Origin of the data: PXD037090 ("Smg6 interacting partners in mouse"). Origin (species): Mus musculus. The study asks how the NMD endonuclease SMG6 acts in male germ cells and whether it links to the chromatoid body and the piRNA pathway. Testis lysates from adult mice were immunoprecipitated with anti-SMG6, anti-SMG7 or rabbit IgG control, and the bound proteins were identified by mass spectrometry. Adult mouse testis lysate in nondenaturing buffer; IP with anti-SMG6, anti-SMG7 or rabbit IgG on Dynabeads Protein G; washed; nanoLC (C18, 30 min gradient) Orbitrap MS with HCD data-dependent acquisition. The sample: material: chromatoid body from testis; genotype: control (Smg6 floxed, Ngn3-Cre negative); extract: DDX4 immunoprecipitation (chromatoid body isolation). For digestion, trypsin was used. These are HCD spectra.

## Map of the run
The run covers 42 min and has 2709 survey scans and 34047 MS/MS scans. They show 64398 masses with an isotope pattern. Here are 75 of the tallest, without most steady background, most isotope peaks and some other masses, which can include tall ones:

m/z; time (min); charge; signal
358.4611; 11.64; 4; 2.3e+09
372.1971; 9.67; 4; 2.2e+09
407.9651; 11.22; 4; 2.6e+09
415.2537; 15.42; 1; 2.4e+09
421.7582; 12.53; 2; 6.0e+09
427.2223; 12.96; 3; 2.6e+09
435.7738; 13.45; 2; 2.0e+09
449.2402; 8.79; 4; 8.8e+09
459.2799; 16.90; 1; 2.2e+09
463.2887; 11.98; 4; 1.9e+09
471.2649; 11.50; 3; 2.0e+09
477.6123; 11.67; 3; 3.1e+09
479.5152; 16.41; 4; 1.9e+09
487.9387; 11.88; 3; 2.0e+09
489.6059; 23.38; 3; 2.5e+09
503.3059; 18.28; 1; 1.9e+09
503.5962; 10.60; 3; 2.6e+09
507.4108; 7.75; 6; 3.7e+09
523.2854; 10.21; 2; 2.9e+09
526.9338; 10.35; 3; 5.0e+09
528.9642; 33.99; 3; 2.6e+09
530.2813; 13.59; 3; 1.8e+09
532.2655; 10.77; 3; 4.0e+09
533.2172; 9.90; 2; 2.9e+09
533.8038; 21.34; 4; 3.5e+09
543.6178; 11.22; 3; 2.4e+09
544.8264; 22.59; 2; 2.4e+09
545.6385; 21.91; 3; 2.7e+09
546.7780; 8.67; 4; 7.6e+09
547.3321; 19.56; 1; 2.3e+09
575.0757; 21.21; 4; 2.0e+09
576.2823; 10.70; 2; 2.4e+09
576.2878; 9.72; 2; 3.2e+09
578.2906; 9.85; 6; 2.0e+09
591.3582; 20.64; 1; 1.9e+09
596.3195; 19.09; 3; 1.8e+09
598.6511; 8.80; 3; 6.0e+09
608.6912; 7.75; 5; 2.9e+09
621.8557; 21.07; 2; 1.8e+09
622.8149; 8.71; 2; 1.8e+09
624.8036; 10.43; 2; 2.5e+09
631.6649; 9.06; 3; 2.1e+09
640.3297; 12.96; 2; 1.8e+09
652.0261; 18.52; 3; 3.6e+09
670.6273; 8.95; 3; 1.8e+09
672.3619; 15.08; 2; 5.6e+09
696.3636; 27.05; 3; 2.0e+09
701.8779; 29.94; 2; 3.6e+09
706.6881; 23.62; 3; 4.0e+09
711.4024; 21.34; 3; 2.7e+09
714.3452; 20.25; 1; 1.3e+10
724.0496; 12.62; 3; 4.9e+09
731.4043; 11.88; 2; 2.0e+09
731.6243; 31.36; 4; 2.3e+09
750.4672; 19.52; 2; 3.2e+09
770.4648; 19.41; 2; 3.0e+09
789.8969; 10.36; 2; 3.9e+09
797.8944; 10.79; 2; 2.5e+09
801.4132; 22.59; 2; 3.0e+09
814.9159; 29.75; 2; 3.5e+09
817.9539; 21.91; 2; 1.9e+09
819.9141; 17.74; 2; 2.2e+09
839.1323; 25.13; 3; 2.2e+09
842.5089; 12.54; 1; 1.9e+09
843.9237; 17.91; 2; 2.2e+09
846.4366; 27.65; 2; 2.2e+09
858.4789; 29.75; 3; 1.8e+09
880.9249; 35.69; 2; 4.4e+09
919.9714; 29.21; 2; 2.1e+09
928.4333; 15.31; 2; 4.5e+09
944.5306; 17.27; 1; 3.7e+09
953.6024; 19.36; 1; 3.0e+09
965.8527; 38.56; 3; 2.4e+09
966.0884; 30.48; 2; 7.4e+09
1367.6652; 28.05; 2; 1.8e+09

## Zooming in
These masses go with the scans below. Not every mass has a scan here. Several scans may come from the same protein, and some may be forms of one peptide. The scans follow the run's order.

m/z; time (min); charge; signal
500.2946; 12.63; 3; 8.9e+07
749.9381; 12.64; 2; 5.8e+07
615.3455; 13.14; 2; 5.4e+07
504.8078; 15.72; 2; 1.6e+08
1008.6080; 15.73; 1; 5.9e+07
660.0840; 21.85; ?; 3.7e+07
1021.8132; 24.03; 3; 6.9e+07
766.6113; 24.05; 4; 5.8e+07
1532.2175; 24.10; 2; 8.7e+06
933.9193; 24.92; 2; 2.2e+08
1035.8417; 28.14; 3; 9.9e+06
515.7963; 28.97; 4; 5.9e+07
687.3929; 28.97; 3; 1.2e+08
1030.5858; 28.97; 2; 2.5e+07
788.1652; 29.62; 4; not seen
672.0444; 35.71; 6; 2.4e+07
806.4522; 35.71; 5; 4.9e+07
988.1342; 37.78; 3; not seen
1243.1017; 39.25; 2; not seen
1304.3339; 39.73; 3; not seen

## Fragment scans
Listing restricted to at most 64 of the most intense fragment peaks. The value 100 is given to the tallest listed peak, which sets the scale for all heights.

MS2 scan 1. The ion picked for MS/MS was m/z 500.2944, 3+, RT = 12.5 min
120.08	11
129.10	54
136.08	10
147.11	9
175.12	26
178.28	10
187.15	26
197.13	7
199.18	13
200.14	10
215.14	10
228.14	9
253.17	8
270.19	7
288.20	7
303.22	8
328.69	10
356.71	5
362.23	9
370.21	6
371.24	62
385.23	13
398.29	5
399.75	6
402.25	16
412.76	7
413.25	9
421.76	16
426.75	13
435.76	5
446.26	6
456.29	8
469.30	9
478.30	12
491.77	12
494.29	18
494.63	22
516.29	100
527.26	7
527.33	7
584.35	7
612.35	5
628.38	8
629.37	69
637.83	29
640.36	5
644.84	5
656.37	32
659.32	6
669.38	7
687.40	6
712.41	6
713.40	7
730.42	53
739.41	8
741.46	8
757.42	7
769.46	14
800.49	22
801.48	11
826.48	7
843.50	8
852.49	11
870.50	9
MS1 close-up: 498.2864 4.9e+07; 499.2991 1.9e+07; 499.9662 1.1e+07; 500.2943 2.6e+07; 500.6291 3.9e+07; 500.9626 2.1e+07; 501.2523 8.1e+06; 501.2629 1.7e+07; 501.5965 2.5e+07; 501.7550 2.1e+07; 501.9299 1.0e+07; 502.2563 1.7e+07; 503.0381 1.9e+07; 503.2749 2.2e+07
Peptide call: LRKEELTLNNIR [very high, 99%]
Ions assigned:
m/z 175.12: y1
m/z 187.15: LT-CO internal
m/z 197.13: LT-H2O internal
m/z 200.14: LN-CO internal
m/z 215.14: LT internal
m/z 228.14: LN internal
m/z 253.17: b2-NH3
m/z 270.19: b2
m/z 288.20: y2
m/z 328.69: b5++
m/z 356.71: y6-H2O++
m/z 385.23: b6++
m/z 398.29: b3
m/z 402.25: y3
m/z 413.25: y7-H2O++
m/z 426.75: b7-H2O++
m/z 435.76: b7++
m/z 494.29: precursor-H2O+++
m/z 494.63: precursor-NH3+++
m/z 516.29: y4
m/z 527.33: b4
m/z 612.35: y5-NH3
m/z 628.38: a5
m/z 629.37: y5
m/z 656.37: b5
m/z 712.41: y6-H2O
m/z 713.40: y6-NH3
m/z 730.42: y6
m/z 769.46: b6
m/z 826.48: y7-NH3
m/z 843.50: y7
m/z 852.49: b7-H2O
m/z 870.50: b7

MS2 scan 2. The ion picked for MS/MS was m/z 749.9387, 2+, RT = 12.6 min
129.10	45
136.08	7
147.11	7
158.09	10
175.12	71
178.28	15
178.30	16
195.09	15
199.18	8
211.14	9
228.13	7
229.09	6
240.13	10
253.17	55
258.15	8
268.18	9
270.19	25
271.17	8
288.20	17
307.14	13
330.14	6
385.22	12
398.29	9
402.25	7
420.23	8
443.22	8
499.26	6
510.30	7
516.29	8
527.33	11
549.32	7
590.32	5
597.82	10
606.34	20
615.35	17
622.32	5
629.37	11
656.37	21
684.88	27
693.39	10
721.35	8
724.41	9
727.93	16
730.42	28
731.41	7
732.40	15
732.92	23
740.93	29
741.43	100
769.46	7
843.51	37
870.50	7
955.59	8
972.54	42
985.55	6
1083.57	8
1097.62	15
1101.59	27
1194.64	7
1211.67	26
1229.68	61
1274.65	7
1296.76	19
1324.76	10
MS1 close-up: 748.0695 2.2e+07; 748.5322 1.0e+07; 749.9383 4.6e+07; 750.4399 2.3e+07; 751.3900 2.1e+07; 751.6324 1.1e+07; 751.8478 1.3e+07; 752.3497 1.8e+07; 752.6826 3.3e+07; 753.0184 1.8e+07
The same neutral mass as scan 1, at another charge and at about the same time. Recurring here: scan 1's b7, y1, y2, y3, y4, y5, y6 and y7.
Peptide call: LRKEELTLNNIR [very high, 99%]
Ions assigned:
m/z 158.09: y1-NH3
m/z 175.12: y1
m/z 228.13: LN internal
m/z 229.09: NN internal
m/z 240.13: KE-H2O internal
m/z 253.17: b2-NH3
m/z 258.15: KE internal
m/z 270.19: b2
m/z 271.17: y2-NH3
m/z 288.20: y2
m/z 385.22: y3-NH3
m/z 398.29: b3
m/z 402.25: y3
m/z 443.22: TLNN internal
m/z 510.30: b4-NH3
m/z 516.29: y4
m/z 527.33: b4
m/z 549.32: b9++
m/z 597.82: b10-NH3++
m/z 606.34: b10++
m/z 615.35: y10++
m/z 629.37: y5
m/z 656.37: b5
m/z 684.88: y11-NH3++
m/z 693.39: y11++
m/z 730.42: y6
m/z 740.93: precursor-H2O++
m/z 741.43: precursor-NH3++
m/z 769.46: b6
m/z 843.51: y7
m/z 870.50: b7
m/z 972.54: y8
m/z 1083.57: y9-H2O
m/z 1097.62: b9
m/z 1101.59: y9
m/z 1194.64: b10-NH3
m/z 1211.67: b10
m/z 1229.68: y10
m/z 1296.76: a11
m/z 1324.76: b11

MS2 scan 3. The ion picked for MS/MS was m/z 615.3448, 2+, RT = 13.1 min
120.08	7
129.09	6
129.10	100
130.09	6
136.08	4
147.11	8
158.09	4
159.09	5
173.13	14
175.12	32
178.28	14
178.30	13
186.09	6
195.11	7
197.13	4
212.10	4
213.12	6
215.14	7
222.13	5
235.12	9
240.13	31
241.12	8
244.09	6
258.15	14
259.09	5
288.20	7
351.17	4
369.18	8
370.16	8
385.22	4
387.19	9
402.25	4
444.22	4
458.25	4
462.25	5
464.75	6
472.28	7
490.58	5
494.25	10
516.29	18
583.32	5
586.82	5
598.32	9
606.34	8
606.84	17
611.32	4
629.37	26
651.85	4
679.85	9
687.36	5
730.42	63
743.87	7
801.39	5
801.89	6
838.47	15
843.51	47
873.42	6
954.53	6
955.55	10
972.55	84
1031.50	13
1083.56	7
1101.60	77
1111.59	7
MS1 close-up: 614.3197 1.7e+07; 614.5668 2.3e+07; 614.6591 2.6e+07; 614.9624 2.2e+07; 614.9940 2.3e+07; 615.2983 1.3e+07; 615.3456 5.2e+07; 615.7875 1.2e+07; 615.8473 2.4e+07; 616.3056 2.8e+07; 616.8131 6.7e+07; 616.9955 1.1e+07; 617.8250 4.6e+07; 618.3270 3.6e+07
Relative to scan 1, the neutral mass is about 269.19 Da lighter. The peaks in common include that scan's y1, y2, y3, y4, y5, y6 and y7. Moved by the same mass: scan 1's b4 to 258.15 (b2 here), b5 to 387.19 (b3 here).
Peptide call: KEELTLNNIR [very high, 99%]
Ions assigned:
m/z 158.09: y1-NH3
m/z 175.12: y1
m/z 197.13: LT-H2O internal
m/z 215.14: LT internal
m/z 240.13: b2-H2O
m/z 241.12: b2-NH3
m/z 258.15: b2
m/z 259.09: EE internal
m/z 288.20: y2
m/z 369.18: b3-H2O
m/z 370.16: b3-NH3
m/z 385.22: y3-NH3
m/z 387.19: b3
m/z 402.25: y3
m/z 516.29: y4
m/z 583.32: b5-H2O
m/z 606.34: precursor-H2O++
m/z 606.84: precursor-NH3++
m/z 629.37: y5
m/z 730.42: y6
m/z 843.51: y7
m/z 954.53: y8-H2O
m/z 972.55: y8
m/z 1101.60: y9

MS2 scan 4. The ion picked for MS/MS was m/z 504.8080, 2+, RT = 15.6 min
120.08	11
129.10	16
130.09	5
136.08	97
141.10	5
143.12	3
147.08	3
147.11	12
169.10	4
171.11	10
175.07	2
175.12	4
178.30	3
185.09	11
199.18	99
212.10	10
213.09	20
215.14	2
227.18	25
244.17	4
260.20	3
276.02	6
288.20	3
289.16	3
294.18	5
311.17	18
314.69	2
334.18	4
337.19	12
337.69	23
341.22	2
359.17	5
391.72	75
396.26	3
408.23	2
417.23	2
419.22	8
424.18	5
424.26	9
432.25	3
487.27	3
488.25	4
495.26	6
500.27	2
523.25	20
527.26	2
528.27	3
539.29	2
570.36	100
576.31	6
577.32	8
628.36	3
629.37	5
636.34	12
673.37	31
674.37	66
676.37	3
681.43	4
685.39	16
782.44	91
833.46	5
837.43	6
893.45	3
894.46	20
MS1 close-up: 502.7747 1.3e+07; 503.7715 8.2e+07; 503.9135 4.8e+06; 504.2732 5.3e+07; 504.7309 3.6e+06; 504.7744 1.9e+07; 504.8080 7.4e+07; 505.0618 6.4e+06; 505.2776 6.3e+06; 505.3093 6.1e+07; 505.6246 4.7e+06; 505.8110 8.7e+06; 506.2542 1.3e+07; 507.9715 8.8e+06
Peptide call: IIPDPNVIK [very high, 99%]
Ions assigned:
m/z 129.10: y1-H2O
m/z 130.09: y1-NH3
m/z 147.11: y1
m/z 185.09: PD-CO internal
m/z 199.18: a2
m/z 212.10: PN internal
m/z 213.09: PD internal
m/z 227.18: b2
m/z 260.20: y2
m/z 311.17: PNV internal
m/z 391.72: y7++
m/z 424.18: PDPN internal
m/z 424.26: PNVI internal
m/z 523.25: PDPNV internal
m/z 570.36: y5
m/z 636.34: PDPNVI internal
m/z 685.39: y6
m/z 782.44: y7
Likely co-fragmented peptide: IGYPAPNFK/2 at m/z 503.77, with b2 171.11, y2 294.18, b3 334.18, y3 408.23, y5 576.31, y6 673.37, y8 893.45

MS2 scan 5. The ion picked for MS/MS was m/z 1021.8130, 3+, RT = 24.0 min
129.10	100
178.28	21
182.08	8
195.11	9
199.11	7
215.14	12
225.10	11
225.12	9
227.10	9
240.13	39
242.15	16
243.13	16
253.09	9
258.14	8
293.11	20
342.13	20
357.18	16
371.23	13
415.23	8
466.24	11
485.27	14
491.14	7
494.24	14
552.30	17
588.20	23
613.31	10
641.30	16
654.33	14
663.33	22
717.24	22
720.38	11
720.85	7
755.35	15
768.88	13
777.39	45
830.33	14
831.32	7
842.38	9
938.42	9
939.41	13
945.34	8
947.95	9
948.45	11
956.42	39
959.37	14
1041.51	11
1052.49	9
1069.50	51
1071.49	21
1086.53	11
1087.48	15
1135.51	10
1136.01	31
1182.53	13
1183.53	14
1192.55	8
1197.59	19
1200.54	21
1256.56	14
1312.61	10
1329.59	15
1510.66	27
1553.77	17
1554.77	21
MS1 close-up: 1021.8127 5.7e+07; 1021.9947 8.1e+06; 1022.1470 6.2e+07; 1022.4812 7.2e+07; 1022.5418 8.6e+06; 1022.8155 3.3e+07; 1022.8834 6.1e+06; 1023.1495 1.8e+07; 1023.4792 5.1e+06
Peptide call: IQDHFNSNIKQLDPEDMDEIEKIEY [very high, 99%]
Ions assigned:
m/z 182.08: y1
m/z 199.11: PE-CO internal
m/z 215.14: EI-CO internal
m/z 225.10: DH-CO internal
m/z 225.12: b2-NH3
m/z 227.10: PE internal
m/z 240.13: EK-H2O internal
m/z 242.15: b2
m/z 243.13: EI internal
m/z 253.09: DH internal
m/z 258.14: EK internal
m/z 293.11: y2-H2O
m/z 342.13: DPE internal
m/z 357.18: b3
m/z 371.23: IEK internal
m/z 466.24: a4
m/z 491.14: EDMD internal
m/z 494.24: b4
m/z 552.30: y4
m/z 588.20: PEDMD internal
m/z 613.31: a5
m/z 641.30: b5
m/z 654.33: b11-H2O++
m/z 663.33: b11++
m/z 717.24: PEDMDE internal
m/z 755.35: b6
m/z 768.88: b13-NH3++
m/z 777.39: b13++
m/z 842.38: b7
m/z 938.42: b8-H2O
m/z 947.95: b16++
m/z 956.42: b8
m/z 1041.51: a9
m/z 1052.49: b9-NH3
m/z 1069.50: b9
m/z 1135.51: b19++
m/z 1183.53: b20-NH3++
m/z 1197.59: b10
m/z 1256.56: b21++
m/z 1510.66: y12
m/z 1553.77: b13
m/z 1554.77: b13 13C

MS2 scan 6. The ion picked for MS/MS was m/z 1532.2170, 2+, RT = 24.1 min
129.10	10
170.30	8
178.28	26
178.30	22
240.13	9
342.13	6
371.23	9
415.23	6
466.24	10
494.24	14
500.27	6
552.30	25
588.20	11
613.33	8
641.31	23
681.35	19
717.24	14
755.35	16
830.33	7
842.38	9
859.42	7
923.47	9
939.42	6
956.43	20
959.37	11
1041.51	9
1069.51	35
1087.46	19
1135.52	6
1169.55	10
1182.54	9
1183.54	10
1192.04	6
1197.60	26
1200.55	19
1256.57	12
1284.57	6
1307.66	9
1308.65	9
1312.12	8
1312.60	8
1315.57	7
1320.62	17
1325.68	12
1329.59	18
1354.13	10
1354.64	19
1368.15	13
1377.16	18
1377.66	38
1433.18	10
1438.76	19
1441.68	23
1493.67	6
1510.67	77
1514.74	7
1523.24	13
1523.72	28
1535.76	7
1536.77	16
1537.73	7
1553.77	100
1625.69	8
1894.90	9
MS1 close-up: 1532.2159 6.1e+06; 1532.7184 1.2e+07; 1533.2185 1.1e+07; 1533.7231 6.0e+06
The same neutral mass as scan 5, in a different charge state and at about the same time. Recurring here: scan 5's b8, b9, b10, b13, b19++, b21++, y4 and y12.
Peptide call: IQDHFNSNIKQLDPEDMDEIEKIEY [very high, 99%]
Ions assigned:
m/z 342.13: DPE internal
m/z 371.23: IEK internal
m/z 466.24: a4
m/z 494.24: b4
m/z 500.27: EIEK internal
m/z 552.30: y4
m/z 588.20: PEDMD internal
m/z 641.31: b5
m/z 681.35: y5
m/z 717.24: PEDMDE internal
m/z 755.35: b6
m/z 842.38: b7
m/z 923.47: y7
m/z 956.43: b8
m/z 1041.51: a9
m/z 1069.51: b9
m/z 1135.52: b19++
m/z 1169.55: y9
m/z 1183.54: b20-NH3++
m/z 1192.04: b20++
m/z 1197.60: b10
m/z 1256.57: b21++
m/z 1284.57: y10
m/z 1307.66: b11-H2O
m/z 1308.65: b11-NH3
m/z 1312.12: b22-NH3++
m/z 1320.62: b22++
m/z 1325.68: b11
m/z 1354.13: y22++
m/z 1354.64: y22++ 13C
m/z 1368.15: b23-H2O++
m/z 1377.16: b23++
m/z 1377.66: b23++ 13C
m/z 1433.18: b24-NH3++
m/z 1438.76: b12
m/z 1441.68: b24++
m/z 1510.67: y12
m/z 1523.24: precursor-H2O++
m/z 1523.72: precursor-NH3++
m/z 1535.76: b13-H2O
m/z 1536.77: b13-NH3
m/z 1553.77: b13
m/z 1625.69: y13
m/z 1894.90: b16

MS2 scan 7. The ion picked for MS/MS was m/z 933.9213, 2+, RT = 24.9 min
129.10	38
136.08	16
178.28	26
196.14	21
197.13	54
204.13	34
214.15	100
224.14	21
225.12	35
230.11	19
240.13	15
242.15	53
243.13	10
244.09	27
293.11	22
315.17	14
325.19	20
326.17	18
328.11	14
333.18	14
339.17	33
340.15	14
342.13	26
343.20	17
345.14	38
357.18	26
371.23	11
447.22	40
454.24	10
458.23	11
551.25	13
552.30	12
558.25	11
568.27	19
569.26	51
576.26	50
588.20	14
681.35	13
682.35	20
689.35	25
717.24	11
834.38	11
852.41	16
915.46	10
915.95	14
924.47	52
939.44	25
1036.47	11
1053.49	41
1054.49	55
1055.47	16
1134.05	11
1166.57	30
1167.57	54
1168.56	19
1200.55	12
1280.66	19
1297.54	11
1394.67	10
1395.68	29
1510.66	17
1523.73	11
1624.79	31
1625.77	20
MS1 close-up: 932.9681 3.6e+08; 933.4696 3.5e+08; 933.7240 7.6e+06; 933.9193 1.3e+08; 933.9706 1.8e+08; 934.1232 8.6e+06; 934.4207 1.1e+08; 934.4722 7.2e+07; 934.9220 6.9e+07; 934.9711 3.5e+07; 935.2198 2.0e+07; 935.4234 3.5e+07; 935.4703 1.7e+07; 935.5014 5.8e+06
Against scan 5, the neutral mass is about 1196.59 Da lighter. The peaks in common include scan 5's y4 and y12. Moved by the same mass: scan 5's b13 to 357.18 (b3 here).
Peptide call: QLDPEDMDEIEKIEY [high, 90%]
Ions assigned:
m/z 136.08: imm Y
m/z 214.15: a2
m/z 224.14: b2-H2O
m/z 225.12: b2-NH3
m/z 242.15: b2
m/z 293.11: y2-H2O
m/z 326.17: LDP internal
m/z 339.17: b3-H2O
m/z 340.15: b3-NH3
m/z 342.13: DPE internal
m/z 357.18: b3
m/z 371.23: IEK internal
m/z 454.24: b4
m/z 552.30: y4
m/z 576.26: y9-H2O++
m/z 588.20: PEDMD internal
m/z 681.35: y5
m/z 717.24: PEDMDE internal
m/z 834.38: b14-H2O++
m/z 1297.54: b11-H2O
m/z 1510.66: y12
Likely co-fragmented peptide: QLTQDLLNSYIENEGK/2 at m/z 932.97, with y2 204.13, y3 333.18, b3 343.20, y4 447.22, y6 689.35, y7 852.41, y8 939.44, y9 1053.49, y10 1166.57, y12 1394.67

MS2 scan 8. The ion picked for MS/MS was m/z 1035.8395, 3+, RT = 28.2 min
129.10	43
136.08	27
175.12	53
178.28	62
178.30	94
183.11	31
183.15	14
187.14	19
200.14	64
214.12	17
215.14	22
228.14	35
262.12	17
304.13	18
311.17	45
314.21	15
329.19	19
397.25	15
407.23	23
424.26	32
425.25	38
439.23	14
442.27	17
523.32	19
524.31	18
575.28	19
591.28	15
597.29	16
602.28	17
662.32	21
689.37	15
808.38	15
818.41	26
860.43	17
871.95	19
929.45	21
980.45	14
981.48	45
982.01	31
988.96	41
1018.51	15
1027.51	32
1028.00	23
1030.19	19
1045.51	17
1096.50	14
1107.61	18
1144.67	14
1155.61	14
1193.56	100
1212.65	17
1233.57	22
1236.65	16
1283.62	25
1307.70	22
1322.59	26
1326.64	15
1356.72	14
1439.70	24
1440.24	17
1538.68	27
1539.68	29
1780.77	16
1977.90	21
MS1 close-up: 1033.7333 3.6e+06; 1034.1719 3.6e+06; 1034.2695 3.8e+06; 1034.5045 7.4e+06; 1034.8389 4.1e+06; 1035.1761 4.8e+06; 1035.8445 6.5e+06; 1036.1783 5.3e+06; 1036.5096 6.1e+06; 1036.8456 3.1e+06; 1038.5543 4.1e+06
Peptide call: QVTIVVNFDLPVNQSEEPDYETYLHR [very high, 99%]
Ions assigned:
m/z 136.08: imm Y
m/z 175.12: y1
m/z 187.14: TI-CO internal
m/z 200.14: a2
m/z 214.12: VN internal
m/z 215.14: TI internal
m/z 228.14: b2
m/z 262.12: NF internal
m/z 311.17: b3-H2O
m/z 314.21: VTI internal
m/z 329.19: b3
m/z 424.26: b4-H2O
m/z 425.25: b4-NH3
m/z 439.23: PVNQ internal
m/z 442.27: b4
m/z 523.32: b5-H2O
m/z 524.31: b5-NH3
m/z 597.29: y9++
m/z 689.37: y5
m/z 818.41: y6
m/z 980.45: y16-NH3++
m/z 981.48: y7
m/z 988.96: y16++
m/z 1030.19: precursor-NH3+++
m/z 1045.51: y17++
m/z 1096.50: y8
m/z 1193.56: y9
m/z 1233.57: y20++
m/z 1322.59: y10
m/z 1439.70: y24++
m/z 1538.68: y12
m/z 1539.68: y12 13C
m/z 1780.77: y14

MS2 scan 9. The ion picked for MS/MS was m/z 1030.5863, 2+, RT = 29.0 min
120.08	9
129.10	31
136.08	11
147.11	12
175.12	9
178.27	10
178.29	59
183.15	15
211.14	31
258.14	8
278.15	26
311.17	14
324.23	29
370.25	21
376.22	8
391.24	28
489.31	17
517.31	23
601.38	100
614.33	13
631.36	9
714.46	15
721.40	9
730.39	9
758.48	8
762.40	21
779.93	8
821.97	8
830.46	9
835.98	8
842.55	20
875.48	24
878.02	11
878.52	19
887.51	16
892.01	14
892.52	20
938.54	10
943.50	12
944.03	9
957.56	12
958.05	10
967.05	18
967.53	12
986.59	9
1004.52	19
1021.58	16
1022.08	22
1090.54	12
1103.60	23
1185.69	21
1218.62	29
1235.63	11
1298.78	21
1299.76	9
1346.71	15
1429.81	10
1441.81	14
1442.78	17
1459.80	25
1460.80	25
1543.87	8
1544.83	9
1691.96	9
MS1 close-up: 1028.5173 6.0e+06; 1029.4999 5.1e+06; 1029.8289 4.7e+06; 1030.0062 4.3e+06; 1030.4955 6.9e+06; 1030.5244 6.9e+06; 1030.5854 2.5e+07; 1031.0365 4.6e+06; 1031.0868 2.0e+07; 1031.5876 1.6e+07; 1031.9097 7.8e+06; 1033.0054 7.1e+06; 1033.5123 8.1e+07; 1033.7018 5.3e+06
Peptide call: KGLAFNMIEVDKLPLLMK [very high, 99%]
Ions assigned:
m/z 120.08: imm F
m/z 129.10: y1-H2O
m/z 147.11: y1
m/z 183.15: LP-CO internal
m/z 211.14: LP internal
m/z 278.15: y2
m/z 324.23: LPL internal
m/z 370.25: b4
m/z 391.24: y3
m/z 517.31: b5
m/z 601.38: y5
m/z 614.33: b6-NH3
m/z 631.36: b6
m/z 714.46: y6
m/z 721.40: b13-H2O++
m/z 730.39: b13++
m/z 762.40: b7
m/z 842.55: y7
m/z 875.48: b8
m/z 892.01: b16++
m/z 892.52: b16++ 13C
m/z 1004.52: b9
m/z 1021.58: precursor-H2O++
m/z 1022.08: precursor-NH3++
m/z 1103.60: b10
m/z 1185.69: y10
m/z 1218.62: b11
m/z 1298.78: y11
m/z 1346.71: b12
m/z 1429.81: y12
m/z 1442.78: b13-NH3
m/z 1459.80: b13
m/z 1460.80: b13 13C
m/z 1543.87: y13

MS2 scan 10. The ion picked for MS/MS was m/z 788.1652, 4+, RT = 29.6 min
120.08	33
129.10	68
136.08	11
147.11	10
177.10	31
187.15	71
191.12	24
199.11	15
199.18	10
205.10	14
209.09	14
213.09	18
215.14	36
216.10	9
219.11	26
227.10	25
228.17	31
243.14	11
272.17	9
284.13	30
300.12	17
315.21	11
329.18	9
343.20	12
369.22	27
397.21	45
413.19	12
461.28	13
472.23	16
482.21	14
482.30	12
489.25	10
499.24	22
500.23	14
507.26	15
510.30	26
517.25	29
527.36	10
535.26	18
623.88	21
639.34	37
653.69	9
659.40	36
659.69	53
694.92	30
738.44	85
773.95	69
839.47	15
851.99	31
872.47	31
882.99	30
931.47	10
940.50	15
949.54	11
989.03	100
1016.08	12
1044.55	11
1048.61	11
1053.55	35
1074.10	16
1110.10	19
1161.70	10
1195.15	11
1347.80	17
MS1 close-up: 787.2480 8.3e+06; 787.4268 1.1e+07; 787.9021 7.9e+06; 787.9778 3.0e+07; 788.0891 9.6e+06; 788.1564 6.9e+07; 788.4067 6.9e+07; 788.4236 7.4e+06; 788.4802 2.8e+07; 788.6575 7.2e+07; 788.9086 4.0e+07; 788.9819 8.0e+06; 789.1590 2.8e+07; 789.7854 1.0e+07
Peptide call: no confident match

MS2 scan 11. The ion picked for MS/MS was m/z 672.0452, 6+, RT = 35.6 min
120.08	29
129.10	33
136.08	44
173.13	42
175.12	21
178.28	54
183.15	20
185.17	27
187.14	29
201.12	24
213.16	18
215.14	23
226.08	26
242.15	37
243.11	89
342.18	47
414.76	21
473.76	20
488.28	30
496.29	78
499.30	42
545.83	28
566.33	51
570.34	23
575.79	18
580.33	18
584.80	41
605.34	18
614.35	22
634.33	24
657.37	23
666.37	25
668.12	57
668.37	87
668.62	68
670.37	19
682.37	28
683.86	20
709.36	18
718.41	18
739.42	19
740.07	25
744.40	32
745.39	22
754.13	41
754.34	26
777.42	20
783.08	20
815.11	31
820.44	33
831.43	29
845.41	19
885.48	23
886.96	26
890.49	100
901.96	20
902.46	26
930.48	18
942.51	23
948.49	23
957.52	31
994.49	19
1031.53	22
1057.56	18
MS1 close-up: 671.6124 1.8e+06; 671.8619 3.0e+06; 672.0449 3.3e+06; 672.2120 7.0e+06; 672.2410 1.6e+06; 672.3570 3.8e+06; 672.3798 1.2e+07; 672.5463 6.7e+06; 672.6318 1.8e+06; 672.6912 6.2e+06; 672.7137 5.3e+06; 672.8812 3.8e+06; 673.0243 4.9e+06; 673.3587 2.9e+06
Peptide call: NQVPKEHLLVSIPLLISHLEAESIVVHTYAAHALER [high, 90%]
Ions assigned:
m/z 136.08: imm Y
m/z 175.12: y1
m/z 226.08: b2-NH3
m/z 243.11: b2
m/z 342.18: b3
m/z 473.76: b8++
m/z 488.28: y4
m/z 575.79: y10-H2O++
m/z 584.80: y10++
m/z 605.34: PKEHL internal
m/z 614.35: b11-H2O++
m/z 634.33: y11++
m/z 683.86: y12++
m/z 820.44: y22+++
m/z 890.49: y24+++
m/z 930.48: y8
m/z 948.49: y17++
m/z 1031.53: y9

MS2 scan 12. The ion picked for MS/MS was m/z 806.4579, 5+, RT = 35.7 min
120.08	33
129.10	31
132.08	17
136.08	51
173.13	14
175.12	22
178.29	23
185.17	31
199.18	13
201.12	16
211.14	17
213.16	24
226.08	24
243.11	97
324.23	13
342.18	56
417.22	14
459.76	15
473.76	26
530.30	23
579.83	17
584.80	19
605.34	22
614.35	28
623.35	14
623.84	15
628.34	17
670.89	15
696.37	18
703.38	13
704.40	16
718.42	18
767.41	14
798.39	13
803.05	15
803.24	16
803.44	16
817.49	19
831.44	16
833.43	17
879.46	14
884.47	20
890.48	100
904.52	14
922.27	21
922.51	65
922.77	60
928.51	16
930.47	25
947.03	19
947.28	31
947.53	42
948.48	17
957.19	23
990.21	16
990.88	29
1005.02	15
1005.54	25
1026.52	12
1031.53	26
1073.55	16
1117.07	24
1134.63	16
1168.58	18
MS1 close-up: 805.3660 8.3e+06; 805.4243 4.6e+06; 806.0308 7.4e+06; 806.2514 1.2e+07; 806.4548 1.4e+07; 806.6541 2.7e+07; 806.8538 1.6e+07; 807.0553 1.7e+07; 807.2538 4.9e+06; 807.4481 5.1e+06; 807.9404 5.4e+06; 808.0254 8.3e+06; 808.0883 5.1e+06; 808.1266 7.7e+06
Peptide call: NQVPKEHLLVSIPLLISHLEAESIVVHTYAAHALER isolated at M+1 [high, 90%]
Ions assigned:
m/z 136.08: imm Y
m/z 173.13: SI-CO internal
m/z 175.12: y1
m/z 185.17: LV-CO internal
m/z 201.12: SI internal
m/z 211.14: IP internal
m/z 213.16: LV internal
m/z 226.08: b2-NH3
m/z 243.11: b2
m/z 324.23: IPL internal
m/z 342.18: b3
m/z 417.22: b7++
m/z 473.76: b8++
m/z 530.30: b9++
m/z 579.83: b10++
m/z 584.80: y10++
m/z 605.34: PKEHL internal
m/z 614.35: b11-H2O++
m/z 623.35: b11++
m/z 670.89: b12-H2O++
m/z 696.37: b6
m/z 718.42: PKEHLL internal
m/z 767.41: y7
m/z 833.43: b7
m/z 890.48: y24+++
m/z 928.51: b8-H2O
m/z 930.47: y8
m/z 948.48: y17++
m/z 957.19: y26+++
m/z 990.21: y27+++
m/z 1005.02: y18++
m/z 1031.53: y9
m/z 1073.55: y19++
m/z 1117.07: y20++
m/z 1168.58: y10

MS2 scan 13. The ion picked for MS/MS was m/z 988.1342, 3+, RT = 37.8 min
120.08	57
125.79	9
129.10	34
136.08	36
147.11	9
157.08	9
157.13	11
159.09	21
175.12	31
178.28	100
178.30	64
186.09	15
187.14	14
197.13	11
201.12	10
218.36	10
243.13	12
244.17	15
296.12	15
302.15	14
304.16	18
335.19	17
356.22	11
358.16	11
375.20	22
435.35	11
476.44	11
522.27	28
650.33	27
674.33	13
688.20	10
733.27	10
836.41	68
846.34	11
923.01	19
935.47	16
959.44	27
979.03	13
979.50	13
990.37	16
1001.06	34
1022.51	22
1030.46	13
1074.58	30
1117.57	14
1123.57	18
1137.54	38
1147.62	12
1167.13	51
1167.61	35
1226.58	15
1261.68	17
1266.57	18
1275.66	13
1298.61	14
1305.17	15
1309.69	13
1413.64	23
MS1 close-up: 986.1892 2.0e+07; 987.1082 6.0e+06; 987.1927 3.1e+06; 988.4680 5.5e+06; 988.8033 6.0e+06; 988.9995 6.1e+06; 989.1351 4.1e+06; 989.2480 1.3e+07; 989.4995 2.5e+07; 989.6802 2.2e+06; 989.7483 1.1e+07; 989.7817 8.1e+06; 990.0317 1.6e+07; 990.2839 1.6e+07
Peptide call: ALPSEC(+57.02)QMLLFSATFEDSVWQFAER [very high, 99%]
Ions assigned:
m/z 120.08: imm F
m/z 157.13: a2
m/z 159.09: imm W
m/z 175.12: y1
m/z 304.16: y2
m/z 375.20: y3
m/z 522.27: y4
m/z 650.33: y5
m/z 836.41: y6
m/z 935.47: y7
m/z 1022.51: y8
m/z 1030.46: b9
m/z 1137.54: y9
m/z 1266.57: y10
m/z 1413.64: y11

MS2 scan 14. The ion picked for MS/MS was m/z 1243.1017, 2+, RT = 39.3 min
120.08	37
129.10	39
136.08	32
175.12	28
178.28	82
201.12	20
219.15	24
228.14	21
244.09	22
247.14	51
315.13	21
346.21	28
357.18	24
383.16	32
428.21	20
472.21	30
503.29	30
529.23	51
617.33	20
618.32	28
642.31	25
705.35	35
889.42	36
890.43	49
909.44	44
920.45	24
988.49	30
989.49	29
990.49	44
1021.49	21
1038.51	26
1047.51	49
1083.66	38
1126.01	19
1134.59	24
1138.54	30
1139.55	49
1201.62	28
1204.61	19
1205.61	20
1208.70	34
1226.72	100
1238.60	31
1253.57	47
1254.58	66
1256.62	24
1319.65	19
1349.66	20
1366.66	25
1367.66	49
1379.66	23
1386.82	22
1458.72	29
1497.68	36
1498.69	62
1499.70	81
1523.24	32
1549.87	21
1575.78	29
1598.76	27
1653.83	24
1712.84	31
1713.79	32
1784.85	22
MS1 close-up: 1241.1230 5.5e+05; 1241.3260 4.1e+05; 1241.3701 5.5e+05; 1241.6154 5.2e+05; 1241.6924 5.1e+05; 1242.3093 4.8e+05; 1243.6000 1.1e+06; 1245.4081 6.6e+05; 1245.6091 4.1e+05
Peptide call: VFVLDEADVMIDTQGFSDQSIR [very high, 99%]
Ions assigned:
m/z 120.08: imm F
m/z 175.12: y1
m/z 219.15: a2
m/z 247.14: b2
m/z 346.21: b3
m/z 503.29: y4
m/z 618.32: y5
m/z 705.35: y6
m/z 889.42: b8
m/z 909.44: y8
m/z 988.49: b9
m/z 1138.54: y10
m/z 1253.57: y11
m/z 1254.58: y11 13C
m/z 1366.66: y12
m/z 1497.68: y13
m/z 1498.69: y13 13C
m/z 1499.70: y13 13C2

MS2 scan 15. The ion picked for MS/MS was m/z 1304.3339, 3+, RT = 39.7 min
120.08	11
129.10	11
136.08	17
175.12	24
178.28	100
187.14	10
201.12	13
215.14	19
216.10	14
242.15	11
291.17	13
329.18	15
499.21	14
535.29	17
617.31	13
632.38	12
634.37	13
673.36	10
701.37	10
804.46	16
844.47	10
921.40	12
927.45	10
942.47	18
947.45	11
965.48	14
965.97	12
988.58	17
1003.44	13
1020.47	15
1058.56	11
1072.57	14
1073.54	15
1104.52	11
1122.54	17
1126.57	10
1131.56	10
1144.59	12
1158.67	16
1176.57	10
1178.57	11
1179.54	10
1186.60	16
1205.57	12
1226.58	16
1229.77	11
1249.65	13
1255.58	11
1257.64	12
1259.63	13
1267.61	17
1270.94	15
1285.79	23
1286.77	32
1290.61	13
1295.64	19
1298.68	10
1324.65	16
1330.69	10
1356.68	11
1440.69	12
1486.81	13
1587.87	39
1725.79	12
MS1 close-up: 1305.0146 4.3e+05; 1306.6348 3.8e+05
Peptide call: LSTAC(+57.02)PGRVPSMVSTSLN(+0.98)AEALQYLQGYLQAASVTLL [very low, 25%] or LSTAC(+57.02)PGRVPSMVSTSLNAEALQYLQGYLQ(+0.98)AASVTLL [very low, 10%] or LSTAC(+57.02)PGRVPSMVSTSLNAEALQYLQ(+0.98)GYLQAASVTLL [very low, 10%] or LSTAC(+57.02)PGRVPSMVSTSLNAEALQ(+0.98)YLQGYLQAASVTLL [very low, 5%] or something else [low, 50%]
The fragments leave the site open.
Ions assigned (best match):
m/z 136.08: imm Y
m/z 201.12: b2
m/z 942.47: b9
m/z 965.97: b19++
m/z 1122.54: b22++
m/z 1126.57: b11
m/z 1186.60: b23++
m/z 1259.63: b24-NH3++
m/z 1298.68: precursor-NH3+++
m/z 1324.65: b25++
m/z 1356.68: b13

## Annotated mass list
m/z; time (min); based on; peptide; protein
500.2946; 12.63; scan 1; LRKEELTLNNIR; Ddx25
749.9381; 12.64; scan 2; LRKEELTLNNIR; Ddx25
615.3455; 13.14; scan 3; KEELTLNNIR; Ddx25
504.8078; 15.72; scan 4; IIPDPNVIK; Ddx25
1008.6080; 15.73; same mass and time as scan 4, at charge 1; IIPDPNVIK; Ddx25
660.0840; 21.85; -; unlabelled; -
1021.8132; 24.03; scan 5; IQDHFNSNIKQLDPEDMDEIEKIEY; Ddx25
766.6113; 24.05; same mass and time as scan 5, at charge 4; IQDHFNSNIKQLDPEDMDEIEKIEY; Ddx25
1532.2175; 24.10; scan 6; IQDHFNSNIKQLDPEDMDEIEKIEY; Ddx25
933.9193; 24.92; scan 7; QLDPEDMDEIEKIEY; Ddx25
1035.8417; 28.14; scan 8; QVTIVVNFDLPVNQSEEPDYETYLHR; Ddx25
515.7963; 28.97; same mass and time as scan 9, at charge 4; KGLAFNMIEVDKLPLLMK; Ddx25
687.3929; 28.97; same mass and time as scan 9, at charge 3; KGLAFNMIEVDKLPLLMK; Ddx25
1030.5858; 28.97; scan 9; KGLAFNMIEVDKLPLLMK; Ddx25
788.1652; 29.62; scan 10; unlabelled; -
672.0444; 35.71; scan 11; NQVPKEHLLVSIPLLISHLEAESIVVHTYAAHALER; Cse1l
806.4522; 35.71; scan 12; NQVPKEHLLVSIPLLISHLEAESIVVHTYAAHALER isolated at M+1; Cse1l
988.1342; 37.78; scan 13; ALPSEC(+57.02)QMLLFSATFEDSVWQFAER; Ddx25
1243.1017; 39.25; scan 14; VFVLDEADVMIDTQGFSDQSIR; Ddx25
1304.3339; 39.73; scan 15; LSTAC(+57.02)PGRVPSMVSTSLN(+0.98)AEALQYLQGYLQAASVTLL (only a guess); Cse1l, if the peptide is right

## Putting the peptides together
- Scans 1, 2, 3, 4, 5, 6, 7, 8, 9, 13 and 14: 9 peptides of ATP-dependent RNA helicase DDX25 (Ddx25, Q9QY15). These scans cover residues 244-265, 269-314, 407-432 and 442-484 of its 484 residues.